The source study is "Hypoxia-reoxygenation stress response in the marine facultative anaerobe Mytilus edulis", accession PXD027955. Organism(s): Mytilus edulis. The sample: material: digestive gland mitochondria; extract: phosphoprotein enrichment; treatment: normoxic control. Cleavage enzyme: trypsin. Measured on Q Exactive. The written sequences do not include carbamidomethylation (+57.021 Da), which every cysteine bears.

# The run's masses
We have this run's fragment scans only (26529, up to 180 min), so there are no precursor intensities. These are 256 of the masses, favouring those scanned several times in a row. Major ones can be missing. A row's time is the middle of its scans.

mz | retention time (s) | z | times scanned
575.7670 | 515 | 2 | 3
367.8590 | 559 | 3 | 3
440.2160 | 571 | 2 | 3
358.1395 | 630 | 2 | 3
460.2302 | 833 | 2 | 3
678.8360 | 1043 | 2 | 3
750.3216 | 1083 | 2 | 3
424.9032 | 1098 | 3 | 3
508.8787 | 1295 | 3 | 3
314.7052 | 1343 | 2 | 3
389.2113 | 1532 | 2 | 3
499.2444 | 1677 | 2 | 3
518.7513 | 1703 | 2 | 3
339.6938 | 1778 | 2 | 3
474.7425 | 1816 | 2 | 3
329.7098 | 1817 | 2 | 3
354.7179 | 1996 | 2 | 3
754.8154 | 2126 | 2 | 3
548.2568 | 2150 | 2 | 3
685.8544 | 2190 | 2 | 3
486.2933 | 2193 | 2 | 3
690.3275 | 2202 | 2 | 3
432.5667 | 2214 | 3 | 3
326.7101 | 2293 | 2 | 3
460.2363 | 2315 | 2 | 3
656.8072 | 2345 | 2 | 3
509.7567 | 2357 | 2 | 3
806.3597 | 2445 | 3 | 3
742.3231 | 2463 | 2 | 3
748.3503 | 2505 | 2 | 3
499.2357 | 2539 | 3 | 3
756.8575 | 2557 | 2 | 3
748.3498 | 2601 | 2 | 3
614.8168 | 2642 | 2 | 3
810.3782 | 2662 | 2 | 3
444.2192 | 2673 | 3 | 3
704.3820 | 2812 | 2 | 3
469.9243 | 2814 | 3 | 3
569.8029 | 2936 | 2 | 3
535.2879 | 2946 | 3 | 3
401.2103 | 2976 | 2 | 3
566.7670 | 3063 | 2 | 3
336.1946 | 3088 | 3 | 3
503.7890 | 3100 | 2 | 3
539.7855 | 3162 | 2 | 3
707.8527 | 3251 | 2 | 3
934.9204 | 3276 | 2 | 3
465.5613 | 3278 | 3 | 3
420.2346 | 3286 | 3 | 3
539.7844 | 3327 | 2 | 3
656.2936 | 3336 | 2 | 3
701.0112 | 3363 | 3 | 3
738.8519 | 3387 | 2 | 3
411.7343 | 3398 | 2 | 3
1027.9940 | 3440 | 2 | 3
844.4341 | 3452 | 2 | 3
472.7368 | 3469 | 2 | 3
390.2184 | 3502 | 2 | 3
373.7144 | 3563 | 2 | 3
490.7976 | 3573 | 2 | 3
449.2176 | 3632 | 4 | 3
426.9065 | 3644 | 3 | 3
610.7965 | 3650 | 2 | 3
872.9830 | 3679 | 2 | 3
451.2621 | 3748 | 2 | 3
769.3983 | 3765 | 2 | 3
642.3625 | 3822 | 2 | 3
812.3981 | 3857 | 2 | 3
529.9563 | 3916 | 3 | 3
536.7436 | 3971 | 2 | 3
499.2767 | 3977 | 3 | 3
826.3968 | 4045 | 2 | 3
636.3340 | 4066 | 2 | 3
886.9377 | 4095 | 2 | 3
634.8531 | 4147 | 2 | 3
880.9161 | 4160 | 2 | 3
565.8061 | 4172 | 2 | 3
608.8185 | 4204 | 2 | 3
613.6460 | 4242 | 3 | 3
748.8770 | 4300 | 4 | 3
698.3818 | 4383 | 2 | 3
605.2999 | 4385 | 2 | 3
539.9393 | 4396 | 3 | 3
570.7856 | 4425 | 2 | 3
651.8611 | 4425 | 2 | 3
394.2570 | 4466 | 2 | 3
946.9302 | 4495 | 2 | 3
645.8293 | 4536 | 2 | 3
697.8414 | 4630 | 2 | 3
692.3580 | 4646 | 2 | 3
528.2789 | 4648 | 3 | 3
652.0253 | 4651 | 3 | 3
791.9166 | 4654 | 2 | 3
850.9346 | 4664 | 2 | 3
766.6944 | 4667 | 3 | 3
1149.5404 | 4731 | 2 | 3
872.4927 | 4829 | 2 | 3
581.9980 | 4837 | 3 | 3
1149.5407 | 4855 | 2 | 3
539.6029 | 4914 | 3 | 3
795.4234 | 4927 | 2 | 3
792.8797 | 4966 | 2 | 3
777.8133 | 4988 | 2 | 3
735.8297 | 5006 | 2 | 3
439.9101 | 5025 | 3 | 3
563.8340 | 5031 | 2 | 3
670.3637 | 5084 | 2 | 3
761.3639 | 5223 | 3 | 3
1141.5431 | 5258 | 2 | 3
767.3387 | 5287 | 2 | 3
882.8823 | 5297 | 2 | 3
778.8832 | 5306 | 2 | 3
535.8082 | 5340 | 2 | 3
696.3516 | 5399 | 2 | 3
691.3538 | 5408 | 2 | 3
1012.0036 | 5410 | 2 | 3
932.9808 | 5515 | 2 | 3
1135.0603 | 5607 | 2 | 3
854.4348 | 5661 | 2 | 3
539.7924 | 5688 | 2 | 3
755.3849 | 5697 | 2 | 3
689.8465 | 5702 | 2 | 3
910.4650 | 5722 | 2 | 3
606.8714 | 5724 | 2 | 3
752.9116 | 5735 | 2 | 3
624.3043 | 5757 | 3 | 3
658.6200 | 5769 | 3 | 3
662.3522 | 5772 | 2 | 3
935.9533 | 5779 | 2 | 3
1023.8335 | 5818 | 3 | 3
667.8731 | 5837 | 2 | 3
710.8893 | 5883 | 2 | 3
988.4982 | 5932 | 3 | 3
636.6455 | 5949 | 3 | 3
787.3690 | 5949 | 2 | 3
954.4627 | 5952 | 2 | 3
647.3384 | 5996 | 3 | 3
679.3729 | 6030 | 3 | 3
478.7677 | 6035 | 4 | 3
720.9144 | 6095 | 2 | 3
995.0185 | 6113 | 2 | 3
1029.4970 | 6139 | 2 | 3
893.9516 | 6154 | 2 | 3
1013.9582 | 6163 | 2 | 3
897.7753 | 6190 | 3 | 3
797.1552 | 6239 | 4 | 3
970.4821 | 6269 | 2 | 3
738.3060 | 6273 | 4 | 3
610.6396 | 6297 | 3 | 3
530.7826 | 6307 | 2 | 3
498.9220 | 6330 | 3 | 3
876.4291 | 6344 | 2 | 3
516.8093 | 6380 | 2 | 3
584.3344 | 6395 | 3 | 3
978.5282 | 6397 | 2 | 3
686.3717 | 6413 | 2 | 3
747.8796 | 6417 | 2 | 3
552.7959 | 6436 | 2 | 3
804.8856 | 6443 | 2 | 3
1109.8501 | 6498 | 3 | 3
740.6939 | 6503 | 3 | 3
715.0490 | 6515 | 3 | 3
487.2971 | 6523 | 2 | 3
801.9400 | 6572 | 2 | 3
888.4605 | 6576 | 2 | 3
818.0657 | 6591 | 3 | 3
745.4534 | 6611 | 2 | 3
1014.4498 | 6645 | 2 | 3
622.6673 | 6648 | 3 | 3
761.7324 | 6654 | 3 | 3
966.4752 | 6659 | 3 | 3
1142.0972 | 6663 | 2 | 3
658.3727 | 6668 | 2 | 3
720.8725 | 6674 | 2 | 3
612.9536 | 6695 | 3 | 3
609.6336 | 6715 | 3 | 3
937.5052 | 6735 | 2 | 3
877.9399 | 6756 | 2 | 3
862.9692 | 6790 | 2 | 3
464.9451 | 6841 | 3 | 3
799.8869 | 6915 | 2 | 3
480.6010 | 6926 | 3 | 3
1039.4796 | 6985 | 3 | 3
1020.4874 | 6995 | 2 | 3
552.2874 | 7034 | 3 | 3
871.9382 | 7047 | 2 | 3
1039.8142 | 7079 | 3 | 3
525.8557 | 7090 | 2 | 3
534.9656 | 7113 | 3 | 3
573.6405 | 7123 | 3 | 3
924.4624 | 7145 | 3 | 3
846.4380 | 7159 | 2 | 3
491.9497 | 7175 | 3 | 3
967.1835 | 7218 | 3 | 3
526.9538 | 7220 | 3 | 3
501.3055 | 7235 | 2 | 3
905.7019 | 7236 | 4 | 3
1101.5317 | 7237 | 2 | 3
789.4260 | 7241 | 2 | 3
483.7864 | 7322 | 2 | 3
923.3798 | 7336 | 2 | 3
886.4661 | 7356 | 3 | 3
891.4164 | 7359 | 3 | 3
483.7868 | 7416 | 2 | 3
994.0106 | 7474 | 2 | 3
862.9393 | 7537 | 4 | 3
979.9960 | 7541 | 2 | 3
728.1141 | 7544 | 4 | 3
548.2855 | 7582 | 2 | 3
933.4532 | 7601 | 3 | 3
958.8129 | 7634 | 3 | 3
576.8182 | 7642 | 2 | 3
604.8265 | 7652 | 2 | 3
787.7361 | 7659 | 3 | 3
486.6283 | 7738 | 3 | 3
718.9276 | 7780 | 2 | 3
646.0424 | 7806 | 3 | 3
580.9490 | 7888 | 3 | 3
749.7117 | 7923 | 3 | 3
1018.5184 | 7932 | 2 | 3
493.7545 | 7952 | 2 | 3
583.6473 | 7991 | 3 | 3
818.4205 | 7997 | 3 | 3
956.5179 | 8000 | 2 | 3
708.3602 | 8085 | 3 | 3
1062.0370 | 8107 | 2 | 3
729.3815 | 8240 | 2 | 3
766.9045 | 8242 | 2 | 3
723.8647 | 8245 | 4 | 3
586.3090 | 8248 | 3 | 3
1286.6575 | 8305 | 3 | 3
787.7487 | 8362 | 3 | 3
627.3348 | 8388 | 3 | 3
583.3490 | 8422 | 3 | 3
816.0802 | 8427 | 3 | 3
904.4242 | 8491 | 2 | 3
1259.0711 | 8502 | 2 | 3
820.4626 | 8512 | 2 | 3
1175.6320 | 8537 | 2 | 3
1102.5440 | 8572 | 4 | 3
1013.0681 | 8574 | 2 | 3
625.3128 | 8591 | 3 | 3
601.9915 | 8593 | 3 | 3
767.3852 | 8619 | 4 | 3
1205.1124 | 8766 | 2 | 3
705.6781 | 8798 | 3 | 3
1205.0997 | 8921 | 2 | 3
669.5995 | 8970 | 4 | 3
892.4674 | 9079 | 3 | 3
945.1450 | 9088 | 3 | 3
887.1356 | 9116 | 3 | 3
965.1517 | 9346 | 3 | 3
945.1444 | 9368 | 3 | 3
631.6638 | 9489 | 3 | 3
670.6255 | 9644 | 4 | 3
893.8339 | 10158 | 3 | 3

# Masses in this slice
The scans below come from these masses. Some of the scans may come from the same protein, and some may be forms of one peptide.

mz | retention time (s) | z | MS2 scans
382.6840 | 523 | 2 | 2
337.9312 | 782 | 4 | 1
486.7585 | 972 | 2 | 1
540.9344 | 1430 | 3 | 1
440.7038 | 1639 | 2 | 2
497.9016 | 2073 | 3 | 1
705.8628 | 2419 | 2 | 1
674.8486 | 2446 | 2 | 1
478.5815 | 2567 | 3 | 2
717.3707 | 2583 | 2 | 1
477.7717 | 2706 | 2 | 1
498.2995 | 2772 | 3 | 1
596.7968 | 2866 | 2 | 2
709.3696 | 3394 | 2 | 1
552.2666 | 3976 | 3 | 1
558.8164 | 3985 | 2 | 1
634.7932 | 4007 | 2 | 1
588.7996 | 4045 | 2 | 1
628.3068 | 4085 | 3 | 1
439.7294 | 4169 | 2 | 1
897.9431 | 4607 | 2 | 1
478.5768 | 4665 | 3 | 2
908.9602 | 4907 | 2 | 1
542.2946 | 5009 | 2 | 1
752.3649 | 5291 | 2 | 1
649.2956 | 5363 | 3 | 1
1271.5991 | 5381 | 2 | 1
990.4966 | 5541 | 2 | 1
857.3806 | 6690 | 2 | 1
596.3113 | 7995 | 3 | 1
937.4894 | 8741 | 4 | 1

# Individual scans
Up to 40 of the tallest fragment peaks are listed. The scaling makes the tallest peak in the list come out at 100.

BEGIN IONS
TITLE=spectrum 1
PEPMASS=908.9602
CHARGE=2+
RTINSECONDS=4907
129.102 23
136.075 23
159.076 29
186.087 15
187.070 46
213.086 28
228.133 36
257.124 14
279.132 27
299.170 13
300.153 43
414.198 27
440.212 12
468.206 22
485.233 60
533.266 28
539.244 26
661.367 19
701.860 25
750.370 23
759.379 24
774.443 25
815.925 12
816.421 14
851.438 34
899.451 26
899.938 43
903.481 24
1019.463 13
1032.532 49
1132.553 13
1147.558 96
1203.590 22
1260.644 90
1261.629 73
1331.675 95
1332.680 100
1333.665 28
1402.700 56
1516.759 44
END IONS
First choice: DALNAAIDEEIKRDDK isolated at M+1 - firm
Protein: Pyruvate dehydrogenase E1 component subunit beta (MEDL_38366, A0A8S3T3Y9)
Identified fragments: 129.102 y1-H2O | 159.076 a2 | 186.087 int. NA | 187.070 b2 | 228.133 int. LN | 257.124 int. NAA | 299.170 int. ALN | 300.153 b3 | 414.198 b4 | 468.206 b5-NH3 | 485.233 b5 | 533.266 y4 | 539.244 b6-NH3 | 661.367 y5 | 701.860 y12(2+) | 750.370 y13-NH3(2+) | 774.443 y6 | 899.451 precursor-H2O(2+) | 899.938 precursor-NH3(2+) | 903.481 y7 | 1032.532 y8 | 1147.558 y9 | 1260.644 y10 | 1331.675 y11 | 1332.680 y11 isotope | 1402.700 y12 | 1516.759 y13

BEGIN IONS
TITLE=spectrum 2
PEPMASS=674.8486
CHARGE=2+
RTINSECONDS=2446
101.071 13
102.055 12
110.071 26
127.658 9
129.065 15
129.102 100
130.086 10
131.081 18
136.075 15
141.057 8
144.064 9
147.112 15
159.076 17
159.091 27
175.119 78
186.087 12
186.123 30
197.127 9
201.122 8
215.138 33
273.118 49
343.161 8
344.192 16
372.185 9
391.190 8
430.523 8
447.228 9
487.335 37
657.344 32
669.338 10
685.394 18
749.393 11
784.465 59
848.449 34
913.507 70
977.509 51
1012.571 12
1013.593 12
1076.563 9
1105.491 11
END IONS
First choice: SANVEVM(ox)DIAKR - firm
Protein: Glycine cleavage system P protein (MEDL_18607, A0A8S3R8L1)
Identified fragments: 102.055 immonium E | 131.081 a2 | 159.076 b2 | 175.119 y1 | 273.118 b3 | 343.161 int. NVE | 344.192 a4 | 372.185 b4 | 487.335 y4 | 685.394 y6-CH4SO | 749.393 y6 | 784.465 y7-CH4SO | 848.449 y7 | 913.507 y8-CH4SO | 977.509 y8 | 1012.571 y9-CH4SO | 1076.563 y9

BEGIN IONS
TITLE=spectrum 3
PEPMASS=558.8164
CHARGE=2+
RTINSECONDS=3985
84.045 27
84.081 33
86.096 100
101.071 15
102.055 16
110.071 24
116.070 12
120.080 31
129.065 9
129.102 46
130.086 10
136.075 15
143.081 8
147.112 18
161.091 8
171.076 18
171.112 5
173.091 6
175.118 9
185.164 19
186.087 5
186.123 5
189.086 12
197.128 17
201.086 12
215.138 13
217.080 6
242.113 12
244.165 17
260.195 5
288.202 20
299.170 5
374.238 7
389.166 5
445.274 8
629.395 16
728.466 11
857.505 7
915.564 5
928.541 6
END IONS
First choice: STAEVALANLK - firm
Protein: BICD (MEDL_60630, A0A8S3V3Q7)
Identified fragments: 84.045 immonium E-H2O | 84.081 immonium K-NH3 | 86.096 immonium L/I | 102.055 immonium E | 129.102 y1-H2O | 130.086 y1-NH3 | 147.112 y1 | 161.091 a2 | 171.076 b2-H2O | 189.086 b2 | 242.113 b3-H2O | 260.195 y2 | 299.170 int. LAN | 374.238 y3 | 389.166 b4 | 445.274 y4 | 629.395 y6 | 728.466 y7 | 857.505 y8 | 928.541 y9

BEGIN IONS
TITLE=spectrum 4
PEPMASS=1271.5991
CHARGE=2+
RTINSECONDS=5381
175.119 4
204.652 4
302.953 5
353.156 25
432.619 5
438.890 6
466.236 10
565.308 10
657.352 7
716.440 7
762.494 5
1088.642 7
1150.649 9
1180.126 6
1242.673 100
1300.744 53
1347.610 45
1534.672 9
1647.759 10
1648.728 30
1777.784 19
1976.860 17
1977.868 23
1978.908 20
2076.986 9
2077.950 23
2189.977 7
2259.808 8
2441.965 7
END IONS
First choice: no peptide assigned

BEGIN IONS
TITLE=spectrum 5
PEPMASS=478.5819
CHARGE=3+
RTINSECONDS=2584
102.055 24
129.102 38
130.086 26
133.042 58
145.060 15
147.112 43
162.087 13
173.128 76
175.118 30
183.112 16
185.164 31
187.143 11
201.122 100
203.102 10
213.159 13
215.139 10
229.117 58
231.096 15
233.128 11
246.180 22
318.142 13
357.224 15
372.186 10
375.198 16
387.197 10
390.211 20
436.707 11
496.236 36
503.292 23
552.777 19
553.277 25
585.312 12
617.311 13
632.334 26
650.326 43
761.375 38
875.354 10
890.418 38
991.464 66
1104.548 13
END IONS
First choice: SIRPM(ox)DEETIVK - good
Protein: Pyruvate dehydrogenase E1 component subunit beta (MEDL_38366, A0A8S3T3Y9)
Identified fragments: 102.055 immonium E | 129.102 y1-H2O | 130.086 y1-NH3 | 147.112 y1 | 173.128 a2 | 183.112 b2-H2O | 201.122 b2 | 246.180 y2 | 357.224 b3 | 585.312 y10-CH4SO(2+) | 617.311 y10(2+)

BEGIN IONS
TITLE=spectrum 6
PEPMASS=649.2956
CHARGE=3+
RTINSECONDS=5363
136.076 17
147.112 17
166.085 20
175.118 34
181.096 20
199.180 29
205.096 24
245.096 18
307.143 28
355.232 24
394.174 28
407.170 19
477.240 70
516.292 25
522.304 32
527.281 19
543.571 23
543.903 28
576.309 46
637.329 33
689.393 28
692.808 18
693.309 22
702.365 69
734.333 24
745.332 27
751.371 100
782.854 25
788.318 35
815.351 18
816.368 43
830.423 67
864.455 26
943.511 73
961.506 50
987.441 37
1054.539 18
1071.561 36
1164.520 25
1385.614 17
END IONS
First choice: FGIPM(ox)GYGGPHAGFFSCK - good
Protein: Glycine cleavage system P protein (MEDL_18607, A0A8S3R8L1)
Identified fragments: 136.076 immonium Y | 147.112 y1 | 205.096 b2 | 307.143 y2 | 394.174 y3 | 543.571 y15(3+) | 543.903 y15(3+) isotope | 692.808 y13(2+) | 693.309 y13(2+) isotope | 745.332 y6 | 816.368 y7 | 1164.520 y11
Another precursor seems to contribute: AKPEQGFNDPLNDFTVR, 3+, precursor 649.99. Ions: 175.118 y1 | 522.304 y4 | 637.329 y5 | 751.371 y6 | 864.455 y7 | 961.506 y8

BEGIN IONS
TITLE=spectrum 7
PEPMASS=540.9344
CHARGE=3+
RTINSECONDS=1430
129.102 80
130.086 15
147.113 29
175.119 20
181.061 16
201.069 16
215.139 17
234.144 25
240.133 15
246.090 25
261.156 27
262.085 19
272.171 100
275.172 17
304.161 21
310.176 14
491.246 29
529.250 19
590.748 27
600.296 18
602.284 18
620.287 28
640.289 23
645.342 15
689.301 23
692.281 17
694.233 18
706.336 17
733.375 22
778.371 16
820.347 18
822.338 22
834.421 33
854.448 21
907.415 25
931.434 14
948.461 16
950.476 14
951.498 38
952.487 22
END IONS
First choice: KEINDIEEGRSDSK isolated at M+1 - good
Protein: Glycine cleavage system P protein (MEDL_18607, A0A8S3R8L1)
Identified fragments: 129.102 y1-H2O | 130.086 y1-NH3 | 147.113 y1 | 234.144 y2 | 240.133 b2-H2O | 600.296 b5 | 778.371 y7 | 907.415 y8

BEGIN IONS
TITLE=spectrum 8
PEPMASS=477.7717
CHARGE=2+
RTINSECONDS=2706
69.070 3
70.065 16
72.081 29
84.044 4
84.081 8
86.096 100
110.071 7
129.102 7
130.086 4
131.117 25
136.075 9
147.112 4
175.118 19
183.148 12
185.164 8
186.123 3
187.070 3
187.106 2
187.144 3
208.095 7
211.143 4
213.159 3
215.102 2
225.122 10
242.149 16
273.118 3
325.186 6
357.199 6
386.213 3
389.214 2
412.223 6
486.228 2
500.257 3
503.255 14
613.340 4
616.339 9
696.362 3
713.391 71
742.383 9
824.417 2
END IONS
First choice: IQPINVDR - firm
Protein: Glycine cleavage system P protein (MEDL_18607, A0A8S3R8L1)
Identified fragments: 70.065 immonium P | 72.081 immonium V | 84.044 immonium Q-NH3 | 86.096 immonium L/I | 175.118 y1 | 183.148 int. PI-CO | 187.106 int. VD-CO | 211.143 int. PI | 215.102 int. VD | 225.122 b2-NH3 | 242.149 b2 | 273.118 y2-NH3 | 325.186 int. PIN | 357.199 y6(2+) | 389.214 y3 | 412.223 y7-H2O(2+) | 486.228 y4-NH3 | 503.255 y4 | 616.339 y5 | 696.362 y6-NH3 | 713.391 y6 | 824.417 y7-NH3

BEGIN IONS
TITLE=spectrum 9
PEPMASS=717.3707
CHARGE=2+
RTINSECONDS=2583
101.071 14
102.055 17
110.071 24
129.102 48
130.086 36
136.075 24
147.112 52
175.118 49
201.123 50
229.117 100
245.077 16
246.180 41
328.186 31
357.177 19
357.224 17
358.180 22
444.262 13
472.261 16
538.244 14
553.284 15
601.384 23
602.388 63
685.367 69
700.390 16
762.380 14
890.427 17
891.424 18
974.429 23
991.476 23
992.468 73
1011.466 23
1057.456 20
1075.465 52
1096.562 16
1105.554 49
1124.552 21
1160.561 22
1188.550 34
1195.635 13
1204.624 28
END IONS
The same neutral mass as scan 5, at another charge and at about the same time. Recurring here: that scan's b2, b3, y1 and y2.
First choice: SIRPM(ox)DEETIVK - firm
Protein: Pyruvate dehydrogenase E1 component subunit beta (MEDL_38366, A0A8S3T3Y9)
Identified fragments: 102.055 immonium E | 129.102 y1-H2O | 130.086 y1-NH3 | 147.112 y1 | 201.123 b2 | 246.180 y2 | 357.224 b3 | 538.244 b9(2+) | 685.367 precursor-CH4SO(2+) | 700.390 y6-H2O | 974.429 b8 | 1011.466 b9-CH4SO | 1057.456 b9-H2O | 1075.465 b9 | 1124.552 b10-CH4SO | 1160.561 a10 | 1188.550 b10

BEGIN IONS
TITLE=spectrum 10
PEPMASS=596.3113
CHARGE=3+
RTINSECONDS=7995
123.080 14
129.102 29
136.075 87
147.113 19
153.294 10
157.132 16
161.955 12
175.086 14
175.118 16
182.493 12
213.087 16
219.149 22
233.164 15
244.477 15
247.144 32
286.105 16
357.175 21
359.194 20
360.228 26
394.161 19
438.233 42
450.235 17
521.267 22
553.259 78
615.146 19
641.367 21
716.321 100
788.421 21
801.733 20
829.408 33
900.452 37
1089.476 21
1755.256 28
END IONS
First choice: VFLLGEEVALYDGAYK - firm
Protein: Pyruvate dehydrogenase E1 component subunit beta (MEDL_38366, A0A8S3T3Y9)
Identified fragments: 129.102 y1-H2O | 136.075 immonium Y | 147.113 y1 | 219.149 a2 | 247.144 b2 | 360.228 b3 | 438.233 y4 | 553.259 y5 | 641.367 b6-H2O | 716.321 y6 | 788.421 b7 | 829.408 y7 | 900.452 y8

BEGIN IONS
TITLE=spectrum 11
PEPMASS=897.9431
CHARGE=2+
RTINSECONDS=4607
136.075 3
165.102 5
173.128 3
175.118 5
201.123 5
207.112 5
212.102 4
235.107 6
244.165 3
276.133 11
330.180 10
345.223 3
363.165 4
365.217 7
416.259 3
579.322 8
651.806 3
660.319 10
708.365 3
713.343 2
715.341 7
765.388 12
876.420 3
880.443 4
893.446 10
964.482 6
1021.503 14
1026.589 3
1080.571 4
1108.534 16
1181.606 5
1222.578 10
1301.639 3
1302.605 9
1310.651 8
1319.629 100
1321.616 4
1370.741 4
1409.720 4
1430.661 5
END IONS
First choice: ISFQPNSGAQGEYAGLR - firm
Protein: Glycine cleavage system P protein (MEDL_18607, A0A8S3R8L1)
Identified fragments: 136.075 immonium Y | 173.128 a2 | 175.118 y1 | 201.123 b2 | 207.112 int. SF-CO | 212.102 int. PN | 235.107 int. SF | 276.133 int. FQ | 330.180 b3-H2O | 345.223 y3 | 363.165 int. SFQ | 416.259 y4 | 579.322 y5 | 651.806 y13-NH3(2+) | 660.319 y13(2+) | 708.365 y6 | 715.341 y14-H2O(2+) | 765.388 y7 | 876.420 y8-NH3 | 893.446 y8 | 964.482 y9 | 1021.503 y10 | 1108.534 y11 | 1222.578 y12 | 1302.605 y13-NH3 | 1319.629 y13 | 1430.661 y14-NH3
Another precursor seems to contribute: VDATVETSLGEKYEVR, 2+, precursor 898.45. Ions: 880.443 y7 | 1080.571 y9 | 1181.606 y10 | 1310.651 y11 | 1409.720 y12

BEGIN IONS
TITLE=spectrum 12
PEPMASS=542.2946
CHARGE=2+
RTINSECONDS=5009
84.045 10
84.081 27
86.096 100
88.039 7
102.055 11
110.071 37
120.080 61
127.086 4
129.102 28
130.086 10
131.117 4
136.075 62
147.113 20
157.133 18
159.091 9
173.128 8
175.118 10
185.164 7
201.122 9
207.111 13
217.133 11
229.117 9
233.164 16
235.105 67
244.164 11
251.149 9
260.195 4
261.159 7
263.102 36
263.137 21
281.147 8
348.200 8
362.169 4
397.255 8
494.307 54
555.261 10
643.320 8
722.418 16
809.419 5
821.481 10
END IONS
First choice: DFVLDPHLK - firm
Protein: Haloacid dehalogenase-like hydrolase domain-containing 5 (MEDL_33002, A0A8S3SEY4)
Identified fragments: 84.081 immonium K-NH3 | 86.096 immonium L/I | 88.039 a1 | 110.071 immonium H | 120.080 immonium F | 129.102 y1-H2O | 130.086 y1-NH3 | 147.113 y1 | 201.122 int. LD-CO | 229.117 int. LD | 235.105 a2 | 251.149 int. HL | 260.195 y2 | 263.102 b2 | 348.200 int. PHL | 362.169 b3 | 397.255 y3 | 494.307 y4 | 722.418 y6 | 821.481 y7

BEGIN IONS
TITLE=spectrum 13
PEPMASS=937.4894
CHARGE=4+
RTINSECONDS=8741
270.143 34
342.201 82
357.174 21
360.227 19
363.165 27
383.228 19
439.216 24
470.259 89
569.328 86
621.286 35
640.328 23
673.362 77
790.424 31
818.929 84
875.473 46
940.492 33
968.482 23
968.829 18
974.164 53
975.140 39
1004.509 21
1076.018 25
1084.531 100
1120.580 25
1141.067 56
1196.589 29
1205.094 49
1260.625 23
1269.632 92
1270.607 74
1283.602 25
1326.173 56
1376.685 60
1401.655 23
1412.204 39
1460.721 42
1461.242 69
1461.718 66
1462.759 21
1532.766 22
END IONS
First choice: DLLQVIGSPATLEQICEEIGPHPTAAIESTPFRR isolated at M+1 - firm
Protein: Glycine cleavage system P protein (MEDL_18607, A0A8S3R8L1)
Identified fragments: 270.143 int. PAT | 342.201 b3 | 357.174 int. SPAT | 383.228 int. PATL | 470.259 b4 | 569.328 b5 | 640.328 int. PATLEQ | 673.362 y12(2+) | 790.424 y14(2+) | 818.929 y15(2+) | 875.473 y16(2+) | 974.164 y26(3+) | 1004.509 y18(2+) | 1076.018 y19-NH3(2+) | 1084.531 y19(2+) | 1141.067 y20(2+) | 1196.589 y21-NH3(2+) | 1205.094 y21(2+) | 1260.625 y22-H2O(2+) | 1269.632 y22(2+) | 1326.173 y23(2+) | 1376.685 y24(2+) | 1412.204 y25(2+) | 1460.721 y26(2+) | 1532.766 y28(2+)

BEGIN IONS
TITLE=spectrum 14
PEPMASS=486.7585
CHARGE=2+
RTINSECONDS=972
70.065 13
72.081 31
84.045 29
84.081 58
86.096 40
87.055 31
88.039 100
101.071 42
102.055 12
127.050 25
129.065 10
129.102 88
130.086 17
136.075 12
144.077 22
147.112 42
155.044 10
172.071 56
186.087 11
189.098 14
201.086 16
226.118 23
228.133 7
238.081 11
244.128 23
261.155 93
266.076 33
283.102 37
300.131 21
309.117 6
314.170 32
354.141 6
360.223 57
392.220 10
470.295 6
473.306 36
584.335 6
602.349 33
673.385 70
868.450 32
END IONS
First choice: NGQAEIVNK - firm
Protein: Glycine cleavage system P protein (MEDL_18607, A0A8S3R8L1)
Identified fragments: 72.081 immonium V | 84.045 immonium E-H2O | 84.081 immonium K-NH3 | 86.096 immonium L/I | 87.055 a1 | 101.071 immonium Q | 102.055 immonium E | 129.102 y1-H2O | 130.086 y1-NH3 | 144.077 a2 | 147.112 y1 | 155.044 b2-NH3 | 172.071 b2 | 186.087 int. GQ | 201.086 int. AE | 244.128 y2-NH3 | 261.155 y2 | 283.102 b3-NH3 | 300.131 b3 | 314.170 int. AEI | 354.141 b4-NH3 | 360.223 y3 | 392.220 y7-H2O(2+) | 473.306 y4 | 584.335 y5-H2O | 602.349 y5 | 673.385 y6

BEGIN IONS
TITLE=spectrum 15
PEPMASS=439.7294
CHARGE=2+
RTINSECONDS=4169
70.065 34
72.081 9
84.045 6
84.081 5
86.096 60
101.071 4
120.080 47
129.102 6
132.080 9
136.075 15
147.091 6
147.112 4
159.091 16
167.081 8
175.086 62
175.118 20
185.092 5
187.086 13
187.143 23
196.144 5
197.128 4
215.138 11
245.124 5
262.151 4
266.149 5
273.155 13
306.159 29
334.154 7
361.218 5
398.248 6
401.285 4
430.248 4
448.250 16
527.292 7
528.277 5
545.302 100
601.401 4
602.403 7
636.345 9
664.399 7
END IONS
First choice: FWPSVSR - firm
Protein: Glycine cleavage system P protein (MEDL_18607, A0A8S3R8L1)
Identified fragments: 70.065 immonium P | 72.081 immonium V | 120.080 immonium F | 159.091 immonium W | 167.081 int. PS-H2O | 175.118 y1 | 185.092 int. PS | 245.124 y2-NH3 | 262.151 y2 | 273.155 y5(2+) | 306.159 a2 | 334.154 b2 | 361.218 y3 | 448.250 y4 | 527.292 y5-H2O | 528.277 y5-NH3 | 545.302 y5

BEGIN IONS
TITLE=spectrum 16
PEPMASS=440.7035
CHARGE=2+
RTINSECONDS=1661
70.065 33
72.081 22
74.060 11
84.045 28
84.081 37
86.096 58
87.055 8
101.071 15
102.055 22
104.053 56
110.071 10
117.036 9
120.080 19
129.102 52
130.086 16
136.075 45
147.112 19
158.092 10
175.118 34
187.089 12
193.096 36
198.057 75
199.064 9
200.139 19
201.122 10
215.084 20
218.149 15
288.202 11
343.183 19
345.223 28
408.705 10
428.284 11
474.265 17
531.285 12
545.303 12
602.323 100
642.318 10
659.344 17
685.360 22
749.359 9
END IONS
First choice: MM(ox)GAEGLR - good; or M(ox)MGAEGLR - speculative
The doubt is over which residue is modified.
Protein: Glycine cleavage system P protein (MEDL_18607, A0A8S3R8L1)
Identified fragments for the first candidate: 84.045 immonium E-H2O | 86.096 immonium L/I | 102.055 immonium E | 104.053 immonium M | 158.092 y1-NH3 | 175.118 y1 | 215.084 b2-CH4SO | 288.202 y2 | 345.223 y3 | 408.705 precursor-CH4SO(2+) | 474.265 y4 | 545.303 y5 | 602.323 y6 | 685.360 y7-CH4SO | 749.359 y7

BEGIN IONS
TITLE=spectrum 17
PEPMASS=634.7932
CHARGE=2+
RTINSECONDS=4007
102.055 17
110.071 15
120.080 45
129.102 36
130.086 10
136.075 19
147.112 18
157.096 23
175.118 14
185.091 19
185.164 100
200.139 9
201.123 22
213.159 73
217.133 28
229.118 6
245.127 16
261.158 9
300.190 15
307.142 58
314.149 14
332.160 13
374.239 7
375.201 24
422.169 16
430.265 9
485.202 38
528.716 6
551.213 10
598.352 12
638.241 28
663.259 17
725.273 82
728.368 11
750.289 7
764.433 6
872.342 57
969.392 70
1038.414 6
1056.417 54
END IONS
First choice: VLSPFSSEDCK - firm
Protein: Pyruvate dehydrogenase E1 component subunit beta (MEDL_38366, A0A8S3T3Y9)
Identified fragments: 102.055 immonium E | 120.080 immonium F | 129.102 y1-H2O | 130.086 y1-NH3 | 147.112 y1 | 157.096 int. SP-CO | 185.091 int. SP | 185.164 a2 | 201.123 int. LS | 213.159 b2 | 217.133 int. PF-CO | 245.127 int. PF | 300.190 b3 | 307.142 y2 | 314.149 int. SPF-H2O | 332.160 int. SPF | 422.169 y3 | 485.202 y8(2+) | 528.716 y9(2+) | 551.213 y4 | 638.241 y5 | 663.259 int. PFSSED | 725.273 y6 | 872.342 y7 | 969.392 y8 | 1038.414 y9-H2O | 1056.417 y9

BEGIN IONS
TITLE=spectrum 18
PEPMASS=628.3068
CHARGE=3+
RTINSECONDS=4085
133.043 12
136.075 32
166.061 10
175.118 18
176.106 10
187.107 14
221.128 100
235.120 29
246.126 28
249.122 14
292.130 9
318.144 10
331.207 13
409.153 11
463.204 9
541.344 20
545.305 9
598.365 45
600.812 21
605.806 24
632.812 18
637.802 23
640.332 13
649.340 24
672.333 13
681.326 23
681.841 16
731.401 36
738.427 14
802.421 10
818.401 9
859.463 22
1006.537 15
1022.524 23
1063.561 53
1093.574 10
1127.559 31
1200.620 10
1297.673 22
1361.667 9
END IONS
First choice: TFCIPHGGGGPGM(ox)GPIGVR - firm
Protein: Glycine cleavage system P protein (MEDL_18607, A0A8S3R8L1)
Identified fragments: 133.043 immonium C(cam) | 175.118 y1 | 221.128 a2 | 249.122 b2 | 331.207 y3 | 409.153 b3 | 463.204 int. PHGGGG | 541.344 y5 | 598.365 y6 | 600.812 y14-CH4SO(2+) | 632.812 y14(2+) | 738.427 y8-CH4SO | 802.421 y8 | 1006.537 y12-CH4SO | 1063.561 y13-CH4SO | 1127.559 y13 | 1200.620 y14-CH4SO | 1297.673 y15-CH4SO | 1361.667 y15

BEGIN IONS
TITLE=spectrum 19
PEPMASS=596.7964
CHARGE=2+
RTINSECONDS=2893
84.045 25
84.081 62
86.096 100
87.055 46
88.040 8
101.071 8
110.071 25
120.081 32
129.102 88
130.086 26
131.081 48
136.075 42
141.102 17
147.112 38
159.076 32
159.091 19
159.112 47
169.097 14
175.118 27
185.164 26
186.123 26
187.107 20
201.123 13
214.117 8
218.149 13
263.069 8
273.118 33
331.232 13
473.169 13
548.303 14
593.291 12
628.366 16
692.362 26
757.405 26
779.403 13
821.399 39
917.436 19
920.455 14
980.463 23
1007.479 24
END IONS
Against scan 2, the neutral mass is about 156.10 Da lighter. The peaks in common include scan 2's b2 and b3. Moved by the same mass: scan 2's y4 to 331.232 (y3 here), y6 to 593.291 (y5 here), y8 to 821.399 (y7 here).
First choice: SANVEVM(ox)DIAK - firm
Protein: Glycine cleavage system P protein (MEDL_18607, A0A8S3R8L1)
Identified fragments: 84.045 immonium E-H2O | 84.081 immonium K-NH3 | 86.096 immonium L/I | 87.055 immonium N | 88.040 immonium D | 129.102 y1-H2O | 130.086 y1-NH3 | 131.081 a2 | 147.112 y1 | 159.076 b2 | 201.123 y2-NH3 | 218.149 y2 | 273.118 b3 | 331.232 y3 | 593.291 y5 | 628.366 y6-CH4SO | 692.362 y6 | 757.405 y7-CH4SO | 821.399 y7

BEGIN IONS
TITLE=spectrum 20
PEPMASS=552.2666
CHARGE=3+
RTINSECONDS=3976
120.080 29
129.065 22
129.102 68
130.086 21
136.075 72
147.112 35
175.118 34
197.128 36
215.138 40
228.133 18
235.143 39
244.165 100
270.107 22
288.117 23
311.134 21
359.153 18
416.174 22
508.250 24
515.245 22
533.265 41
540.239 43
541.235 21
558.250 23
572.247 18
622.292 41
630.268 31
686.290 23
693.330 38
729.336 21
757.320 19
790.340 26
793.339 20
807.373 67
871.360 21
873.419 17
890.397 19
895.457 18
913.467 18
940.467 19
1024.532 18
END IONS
First choice: QASEAAILNANYM(ox)SR - firm
Protein: Glycine cleavage system P protein (MEDL_18607, A0A8S3R8L1)
Identified fragments: 136.075 immonium Y | 175.118 y1 | 270.107 b3-NH3 | 288.117 int. ASE | 359.153 int. ASEA | 416.174 b4 | 508.250 y4-CH4SO | 540.239 b6-H2O | 558.250 b6 | 572.247 y4 | 622.292 y5-CH4SO | 686.290 y5 | 693.330 y6-CH4SO | 757.320 y6 | 807.373 y7-CH4SO | 871.360 y7

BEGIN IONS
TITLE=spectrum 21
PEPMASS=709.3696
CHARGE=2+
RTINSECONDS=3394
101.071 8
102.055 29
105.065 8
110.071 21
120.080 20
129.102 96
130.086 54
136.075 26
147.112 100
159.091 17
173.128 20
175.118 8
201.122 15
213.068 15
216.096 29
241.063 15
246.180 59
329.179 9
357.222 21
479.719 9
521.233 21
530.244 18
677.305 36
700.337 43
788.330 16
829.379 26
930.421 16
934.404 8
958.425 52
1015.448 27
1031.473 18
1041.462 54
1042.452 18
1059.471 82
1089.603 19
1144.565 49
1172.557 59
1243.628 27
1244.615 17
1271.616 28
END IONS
Compared with scan 5, this peptide measures about 16.00 Da lighter. The peaks in common include that scan's b2, b3, y1 and y2.
First choice: SIRPMDEETIVK - firm
Protein: Pyruvate dehydrogenase E1 component subunit beta (MEDL_38366, A0A8S3T3Y9)
Identified fragments: 102.055 immonium E | 129.102 y1-H2O | 130.086 y1-NH3 | 147.112 y1 | 173.128 a2 | 201.122 b2 | 246.180 y2 | 357.222 b3 | 479.719 b8(2+) | 521.233 b9-H2O(2+) | 530.244 b9(2+) | 700.337 b6 | 829.379 b7 | 958.425 b8 | 1031.473 a9 | 1041.462 b9-H2O | 1042.452 b9-NH3 | 1059.471 b9 | 1144.565 a10 | 1172.557 b10 | 1243.628 a11 | 1271.616 b11

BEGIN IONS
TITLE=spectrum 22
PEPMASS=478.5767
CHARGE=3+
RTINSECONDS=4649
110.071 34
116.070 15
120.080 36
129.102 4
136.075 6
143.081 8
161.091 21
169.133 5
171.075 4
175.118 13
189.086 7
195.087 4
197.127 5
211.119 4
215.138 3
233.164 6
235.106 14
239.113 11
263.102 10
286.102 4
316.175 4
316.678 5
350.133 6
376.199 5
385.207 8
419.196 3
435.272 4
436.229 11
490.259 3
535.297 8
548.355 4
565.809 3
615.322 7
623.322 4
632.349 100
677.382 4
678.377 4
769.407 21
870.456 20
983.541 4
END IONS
First choice: TSDFLTHPVFNR - firm
Protein: Glycine cleavage system P protein (MEDL_18607, A0A8S3R8L1)
Identified fragments: 110.071 immonium H | 120.080 immonium F | 161.091 a2 | 169.133 int. PV-CO | 171.075 b2-H2O | 175.118 y1 | 189.086 b2 | 197.127 int. PV | 211.119 int. TH-CO | 215.138 int. LT | 235.106 int. DF-CO | 239.113 int. TH | 263.102 int. DF | 286.102 b3-H2O | 316.678 y5(2+) | 350.133 int. SDF | 385.207 y6(2+) | 436.229 y3 | 535.297 y4 | 565.809 y9(2+) | 615.322 y5-NH3 | 623.322 y10(2+) | 632.349 y5 | 769.407 y6 | 870.456 y7 | 983.541 y8

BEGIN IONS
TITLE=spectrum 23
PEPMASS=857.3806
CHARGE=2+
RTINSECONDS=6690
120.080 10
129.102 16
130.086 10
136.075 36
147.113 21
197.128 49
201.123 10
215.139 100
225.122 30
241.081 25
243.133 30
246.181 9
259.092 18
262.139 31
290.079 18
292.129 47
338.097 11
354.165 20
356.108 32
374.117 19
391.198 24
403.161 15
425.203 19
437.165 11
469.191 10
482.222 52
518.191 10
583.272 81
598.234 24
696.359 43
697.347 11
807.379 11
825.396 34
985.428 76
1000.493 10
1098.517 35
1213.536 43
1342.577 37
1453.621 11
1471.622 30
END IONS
First choice: ELEEDLCEITGYDK - firm
Protein: Glycine cleavage system P protein (MEDL_18607, A0A8S3R8L1)
Identified fragments: 129.102 y1-H2O | 130.086 y1-NH3 | 136.075 immonium Y | 147.113 y1 | 215.139 a2 | 225.122 b2-H2O | 241.081 int. EE-H2O | 243.133 b2 | 259.092 int. EE | 262.139 y2 | 290.079 int. CE | 354.165 b3-H2O | 356.108 int. EED-H2O | 374.117 int. EED | 403.161 int. LCE | 425.203 y3 | 437.165 int. TGYD | 482.222 y4 | 518.191 int. EDLC | 583.272 y5 | 598.234 b5-H2O | 696.359 y6 | 807.379 y7-H2O | 825.396 y7 | 985.428 y8 | 1098.517 y9 | 1213.536 y10 | 1342.577 y11 | 1453.621 y12-H2O | 1471.622 y12

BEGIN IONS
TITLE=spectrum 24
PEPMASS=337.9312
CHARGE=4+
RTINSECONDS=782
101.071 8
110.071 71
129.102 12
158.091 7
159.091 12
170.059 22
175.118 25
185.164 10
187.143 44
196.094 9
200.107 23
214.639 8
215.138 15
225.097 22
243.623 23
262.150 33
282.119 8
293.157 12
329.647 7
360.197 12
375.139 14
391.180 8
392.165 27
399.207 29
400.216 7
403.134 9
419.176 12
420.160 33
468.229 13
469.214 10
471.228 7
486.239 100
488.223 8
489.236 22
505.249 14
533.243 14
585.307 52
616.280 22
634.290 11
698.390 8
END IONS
First choice: QGNHITLVSHSR - firm
Protein: Pyruvate dehydrogenase E1 component subunit beta (MEDL_38366, A0A8S3T3Y9)
Identified fragments: 101.071 a1 | 110.071 immonium H | 158.091 a2 | 175.118 y1 | 187.143 int. IT-CO | 200.107 y3(2+) | 215.138 int. IT | 225.097 int. SH | 243.623 y4(2+) | 262.150 y2 | 282.119 b3-H2O | 293.157 y5(2+) | 399.207 y3 | 419.176 b4-H2O | 420.160 b4-NH3 | 468.229 y4-H2O | 469.214 y4-NH3 | 486.239 y4 | 533.243 b5-NH3 | 585.307 y5 | 634.290 b6-NH3 | 698.390 y6

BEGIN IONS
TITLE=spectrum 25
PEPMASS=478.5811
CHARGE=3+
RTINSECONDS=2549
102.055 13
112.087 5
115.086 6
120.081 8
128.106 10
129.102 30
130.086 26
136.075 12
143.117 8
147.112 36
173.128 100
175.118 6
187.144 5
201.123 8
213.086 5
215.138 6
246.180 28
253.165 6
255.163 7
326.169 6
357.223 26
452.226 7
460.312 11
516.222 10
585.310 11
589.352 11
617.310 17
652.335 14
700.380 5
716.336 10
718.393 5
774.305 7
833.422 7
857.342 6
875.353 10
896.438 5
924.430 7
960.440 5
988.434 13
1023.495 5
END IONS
The same precursor as scan 5. The peaks in common include scan 5's b2, b3, y1, y2 and y10(2+).
First choice: SIRPM(ox)DEETIVK - firm
Protein: Pyruvate dehydrogenase E1 component subunit beta (MEDL_38366, A0A8S3T3Y9)
Identified fragments: 102.055 immonium E | 112.087 immonium R-NH3 | 129.102 y1-H2O | 130.086 y1-NH3 | 147.112 y1 | 173.128 a2 | 187.144 int. TI-CO | 201.123 b2 | 215.138 int. TI | 246.180 y2 | 357.223 b3 | 460.312 y4 | 516.222 int. RPM(ox)D | 585.310 y10-CH4SO(2+) | 589.352 y5 | 617.310 y10(2+) | 652.335 b6-CH4SO | 700.380 y6-H2O | 716.336 b6 | 718.393 y6 | 833.422 y7

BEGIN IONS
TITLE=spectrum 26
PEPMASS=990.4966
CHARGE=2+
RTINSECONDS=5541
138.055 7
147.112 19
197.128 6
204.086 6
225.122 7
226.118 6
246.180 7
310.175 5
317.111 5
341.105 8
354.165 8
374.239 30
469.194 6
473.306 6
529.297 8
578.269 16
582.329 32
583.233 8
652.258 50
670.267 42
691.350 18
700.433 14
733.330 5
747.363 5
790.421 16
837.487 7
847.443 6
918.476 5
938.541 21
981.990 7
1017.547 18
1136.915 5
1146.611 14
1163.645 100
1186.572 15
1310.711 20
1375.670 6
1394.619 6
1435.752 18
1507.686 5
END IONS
First choice: (pyro)-QLEDNSFPQTHNIVGAVK - firm
Protein: Pyruvate dehydrogenase E1 component subunit beta (MEDL_38366, A0A8S3T3Y9)
Identified fragments: 147.112 y1 | 197.128 a2 | 225.122 b2 | 226.118 int. PQ | 246.180 y2 | 317.111 int. DNS | 354.165 b3 | 374.239 y4 | 469.194 b4 | 473.306 y5 | 578.269 int. PQTHN | 582.329 y11(2+) | 583.233 b5 | 652.258 b6-H2O | 670.267 b6 | 691.350 int. PQTHNI | 700.433 y7 | 837.487 y8 | 938.541 y9 | 981.990 precursor-NH3(2+) | 1146.611 y11-NH3 | 1163.645 y11 | 1310.711 y12 | 1507.686 b13

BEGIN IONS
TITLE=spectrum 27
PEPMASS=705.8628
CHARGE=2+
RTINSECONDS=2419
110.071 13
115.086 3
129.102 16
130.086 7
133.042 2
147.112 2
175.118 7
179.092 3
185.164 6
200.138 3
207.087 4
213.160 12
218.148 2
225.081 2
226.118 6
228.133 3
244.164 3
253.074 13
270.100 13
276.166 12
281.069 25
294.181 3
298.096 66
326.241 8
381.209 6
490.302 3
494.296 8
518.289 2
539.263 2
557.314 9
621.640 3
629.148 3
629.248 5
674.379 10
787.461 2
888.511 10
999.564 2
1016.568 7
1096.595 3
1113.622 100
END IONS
First choice: CHPQTIGVIETR - firm
Protein: Glycine cleavage system P protein (MEDL_18607, A0A8S3R8L1)
Identified fragments: 110.071 immonium H | 133.042 a1 | 175.118 y1 | 185.164 int. VI-CO | 213.160 int. VI | 226.118 int. PQ | 270.100 a2 | 276.166 y2 | 298.096 b2 | 518.289 y4 | 557.314 y10(2+) | 674.379 y6 | 787.461 y7 | 888.511 y8 | 1016.568 y9 | 1096.595 y10-NH3 | 1113.622 y10

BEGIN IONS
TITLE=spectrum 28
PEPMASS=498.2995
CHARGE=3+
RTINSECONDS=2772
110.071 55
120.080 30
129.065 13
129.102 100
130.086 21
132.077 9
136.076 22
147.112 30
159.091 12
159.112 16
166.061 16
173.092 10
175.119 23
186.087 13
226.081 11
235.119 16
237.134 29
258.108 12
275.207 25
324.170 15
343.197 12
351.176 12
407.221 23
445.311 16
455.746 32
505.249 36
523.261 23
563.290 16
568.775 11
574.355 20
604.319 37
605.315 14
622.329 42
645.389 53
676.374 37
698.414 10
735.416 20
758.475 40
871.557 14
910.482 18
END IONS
First choice: VHNATVILAEGLKK - firm
Protein: Glycine cleavage system P protein (MEDL_18607, A0A8S3R8L1)
Identified fragments: 110.071 immonium H | 129.102 y1-H2O | 130.086 y1-NH3 | 147.112 y1 | 173.092 int. AT | 186.087 int. NA | 237.134 b2 | 258.108 int. AEG | 275.207 y2 | 351.176 b3 | 445.311 y4 | 505.249 b5-H2O | 523.261 b5 | 574.355 y5 | 604.319 b6-H2O | 622.329 b6 | 645.389 y6 | 735.416 b7 | 758.475 y7 | 871.557 y8

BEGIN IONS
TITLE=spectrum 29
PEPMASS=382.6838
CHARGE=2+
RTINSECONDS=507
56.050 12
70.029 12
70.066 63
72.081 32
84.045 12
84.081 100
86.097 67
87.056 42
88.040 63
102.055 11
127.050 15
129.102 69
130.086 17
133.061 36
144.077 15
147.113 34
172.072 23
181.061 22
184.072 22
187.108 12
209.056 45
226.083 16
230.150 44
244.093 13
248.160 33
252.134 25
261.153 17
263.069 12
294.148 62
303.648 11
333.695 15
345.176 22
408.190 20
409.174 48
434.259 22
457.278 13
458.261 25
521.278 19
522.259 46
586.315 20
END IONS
First choice: NGAIDM(ox)K - firm
Protein: Glycine cleavage system P protein (MEDL_18607, A0A8S3R8L1)
Identified fragments: 84.081 immonium K-NH3 | 86.097 immonium L/I | 87.056 a1 | 88.040 immonium D | 129.102 y1-H2O | 130.086 y1-NH3 | 144.077 a2 | 147.113 y1 | 172.072 b2 | 226.083 b3-NH3 | 230.150 y2-CH4SO | 294.148 y2 | 345.176 y3-CH4SO | 409.174 y3 | 458.261 y4-CH4SO | 522.259 y4 | 586.315 y6-CH4SO

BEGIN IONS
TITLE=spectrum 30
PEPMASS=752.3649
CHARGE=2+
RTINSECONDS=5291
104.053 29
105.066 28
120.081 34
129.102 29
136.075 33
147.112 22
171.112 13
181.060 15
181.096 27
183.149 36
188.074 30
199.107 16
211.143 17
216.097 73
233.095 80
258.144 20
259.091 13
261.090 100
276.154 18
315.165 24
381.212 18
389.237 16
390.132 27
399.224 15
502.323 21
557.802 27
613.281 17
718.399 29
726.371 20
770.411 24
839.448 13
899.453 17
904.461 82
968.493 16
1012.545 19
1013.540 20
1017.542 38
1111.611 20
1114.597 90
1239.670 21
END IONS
First choice: MEEPLGETDLIEK - firm
Protein: Glycine cleavage system P protein (MEDL_18607, A0A8S3R8L1)
Identified fragments: 104.053 immonium M | 129.102 y1-H2O | 147.112 y1 | 171.112 int. LG | 183.149 int. PL-CO | 211.143 int. PL | 233.095 a2 | 258.144 y2-H2O | 259.091 int. EE | 261.090 b2 | 276.154 y2 | 389.237 y3 | 390.132 b3 | 502.323 y4 | 557.802 y10(2+) | 613.281 int. PLGETD | 718.399 y6 | 904.461 y8 | 1017.542 y9 | 1114.597 y10

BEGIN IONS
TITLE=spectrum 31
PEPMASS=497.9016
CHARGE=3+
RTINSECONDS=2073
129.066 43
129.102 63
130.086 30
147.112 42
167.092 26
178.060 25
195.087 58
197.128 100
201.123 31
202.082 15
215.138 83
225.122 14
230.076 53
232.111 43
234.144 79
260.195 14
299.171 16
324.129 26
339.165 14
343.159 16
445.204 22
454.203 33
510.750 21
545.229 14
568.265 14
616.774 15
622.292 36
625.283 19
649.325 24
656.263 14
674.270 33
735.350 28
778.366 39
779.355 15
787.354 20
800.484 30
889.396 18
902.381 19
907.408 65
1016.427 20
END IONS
First choice: EINDIEEGRSDSK - firm
Protein: Glycine cleavage system P protein (MEDL_18607, A0A8S3R8L1)
Identified fragments: 129.102 y1-H2O | 130.086 y1-NH3 | 147.112 y1 | 202.082 int. ND-CO | 215.138 a2 | 225.122 b2-H2O | 230.076 int. ND | 234.144 y2 | 339.165 b3-H2O | 343.159 int. IND | 445.204 y8-H2O(2+) | 454.203 y8(2+) | 510.750 y9(2+) | 568.265 y10(2+) | 616.774 y11-NH3(2+) | 625.283 y11(2+) | 649.325 y6 | 778.366 y7 | 889.396 y8-H2O | 907.408 y8

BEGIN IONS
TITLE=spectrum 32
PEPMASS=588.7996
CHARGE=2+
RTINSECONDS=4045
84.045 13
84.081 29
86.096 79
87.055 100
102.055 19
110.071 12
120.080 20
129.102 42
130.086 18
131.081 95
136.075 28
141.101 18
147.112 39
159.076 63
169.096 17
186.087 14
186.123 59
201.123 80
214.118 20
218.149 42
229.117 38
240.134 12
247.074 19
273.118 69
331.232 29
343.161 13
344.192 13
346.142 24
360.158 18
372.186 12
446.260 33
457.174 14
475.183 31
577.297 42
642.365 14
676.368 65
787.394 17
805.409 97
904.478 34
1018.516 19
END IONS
Compared with scan 19, this peptide measures about 15.99 Da lighter. The peaks in common include scan 19's b2, b3, y1, y2 and y3. Moved by the same mass: that scan's y5 to 577.297, y6 to 676.368, y7 to 805.409.
First choice: SANVEVMDIAK - firm
Protein: Glycine cleavage system P protein (MEDL_18607, A0A8S3R8L1)
Identified fragments: 84.045 immonium E-H2O | 84.081 immonium K-NH3 | 86.096 immonium L/I | 87.055 immonium N | 102.055 immonium E | 129.102 y1-H2O | 130.086 y1-NH3 | 131.081 a2 | 147.112 y1 | 159.076 b2 | 186.087 int. AN | 186.123 int. NV-CO | 201.123 y2-NH3 | 214.118 int. NV | 218.149 y2 | 229.117 int. VE | 247.074 int. MD | 273.118 b3 | 331.232 y3 | 343.161 int. NVE | 344.192 a4 | 346.142 int. VMD | 360.158 int. EVM | 372.186 b4 | 446.260 y4 | 475.183 int. EVMD | 577.297 y5 | 676.368 y6 | 787.394 y7-H2O | 805.409 y7 | 904.478 y8 | 1018.516 y9

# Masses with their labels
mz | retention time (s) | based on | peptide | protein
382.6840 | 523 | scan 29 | NGAIDM(ox)K | Glycine cleavage system P protein (A0A8S3R8L1)
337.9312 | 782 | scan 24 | QGNHITLVSHSR | Pyruvate dehydrogenase E1 component subunit beta (A0A8S3T3Y9)
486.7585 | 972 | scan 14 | NGQAEIVNK | Glycine cleavage system P protein (A0A8S3R8L1)
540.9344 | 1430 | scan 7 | KEINDIEEGRSDSK isolated at M+1 | Glycine cleavage system P protein (A0A8S3R8L1)
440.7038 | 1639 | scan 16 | MM(ox)GAEGLR (site uncertain) | Glycine cleavage system P protein (A0A8S3R8L1)
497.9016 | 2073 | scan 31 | EINDIEEGRSDSK | Glycine cleavage system P protein (A0A8S3R8L1)
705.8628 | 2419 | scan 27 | CHPQTIGVIETR | Glycine cleavage system P protein (A0A8S3R8L1)
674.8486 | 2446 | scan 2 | SANVEVM(ox)DIAKR | Glycine cleavage system P protein (A0A8S3R8L1)
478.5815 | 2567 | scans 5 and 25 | SIRPM(ox)DEETIVK | Pyruvate dehydrogenase E1 component subunit beta (A0A8S3T3Y9)
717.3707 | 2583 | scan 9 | SIRPM(ox)DEETIVK | Pyruvate dehydrogenase E1 component subunit beta (A0A8S3T3Y9)
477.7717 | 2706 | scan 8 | IQPINVDR | Glycine cleavage system P protein (A0A8S3R8L1)
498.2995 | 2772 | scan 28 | VHNATVILAEGLKK | Glycine cleavage system P protein (A0A8S3R8L1)
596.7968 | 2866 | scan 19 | SANVEVM(ox)DIAK | Glycine cleavage system P protein (A0A8S3R8L1)
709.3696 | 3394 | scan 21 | SIRPMDEETIVK | Pyruvate dehydrogenase E1 component subunit beta (A0A8S3T3Y9)
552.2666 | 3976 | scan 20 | QASEAAILNANYM(ox)SR | Glycine cleavage system P protein (A0A8S3R8L1)
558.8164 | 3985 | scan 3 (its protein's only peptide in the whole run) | STAEVALANLK | BICD (A0A8S3V3Q7) (rests on one peptide)
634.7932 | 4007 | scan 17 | VLSPFSSEDCK | Pyruvate dehydrogenase E1 component subunit beta (A0A8S3T3Y9)
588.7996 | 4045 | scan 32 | SANVEVMDIAK | Glycine cleavage system P protein (A0A8S3R8L1)
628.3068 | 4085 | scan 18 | TFCIPHGGGGPGM(ox)GPIGVR | Glycine cleavage system P protein (A0A8S3R8L1)
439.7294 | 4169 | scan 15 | FWPSVSR | Glycine cleavage system P protein (A0A8S3R8L1)
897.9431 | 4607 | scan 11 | ISFQPNSGAQGEYAGLR | Glycine cleavage system P protein (A0A8S3R8L1)
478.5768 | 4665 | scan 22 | TSDFLTHPVFNR | Glycine cleavage system P protein (A0A8S3R8L1)
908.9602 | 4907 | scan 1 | DALNAAIDEEIKRDDK isolated at M+1 | Pyruvate dehydrogenase E1 component subunit beta (A0A8S3T3Y9)
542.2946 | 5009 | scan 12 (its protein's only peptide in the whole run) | DFVLDPHLK | Haloacid dehalogenase-like hydrolase domain-containing 5 (A0A8S3SEY4) (rests on one peptide)
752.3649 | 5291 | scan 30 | MEEPLGETDLIEK | Glycine cleavage system P protein (A0A8S3R8L1)
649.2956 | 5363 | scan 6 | FGIPM(ox)GYGGPHAGFFSCK | Glycine cleavage system P protein (A0A8S3R8L1)
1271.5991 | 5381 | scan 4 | unknown | -
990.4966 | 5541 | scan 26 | (pyro)-QLEDNSFPQTHNIVGAVK | Pyruvate dehydrogenase E1 component subunit beta (A0A8S3T3Y9)
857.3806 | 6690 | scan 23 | ELEEDLCEITGYDK | Glycine cleavage system P protein (A0A8S3R8L1)
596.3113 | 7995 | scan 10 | VFLLGEEVALYDGAYK | Pyruvate dehydrogenase E1 component subunit beta (A0A8S3T3Y9)
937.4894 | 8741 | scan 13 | DLLQVIGSPATLEQICEEIGPHPTAAIESTPFRR isolated at M+1 | Glycine cleavage system P protein (A0A8S3R8L1)

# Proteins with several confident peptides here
- Scans 1, 5, 9, 10, 17, 21, 24, 25 and 26: 6 peptides of Pyruvate dehydrogenase E1 component subunit beta (MEDL_38366, A0A8S3T3Y9). These scans cover residues 37-68, 174-184, 233-244, 270-281 and 337-354 of its 360 residues.
- Scans 2, 6, 7, 8, 11, 13, 14, 15, 16, 18, 19, 20, 22, 23, 27, 28, 29, 30, 31 and 32: 19 peptides of Glycine cleavage system P protein (MEDL_18607, A0A8S3R8L1). These scans cover residues 89-101, 207-218, 302-319, 393-406, 426-434, 465-510, 580-610, 648-662, 738-756, 805-827, 858-869, 877-890 and 931-937 of its 973 residues.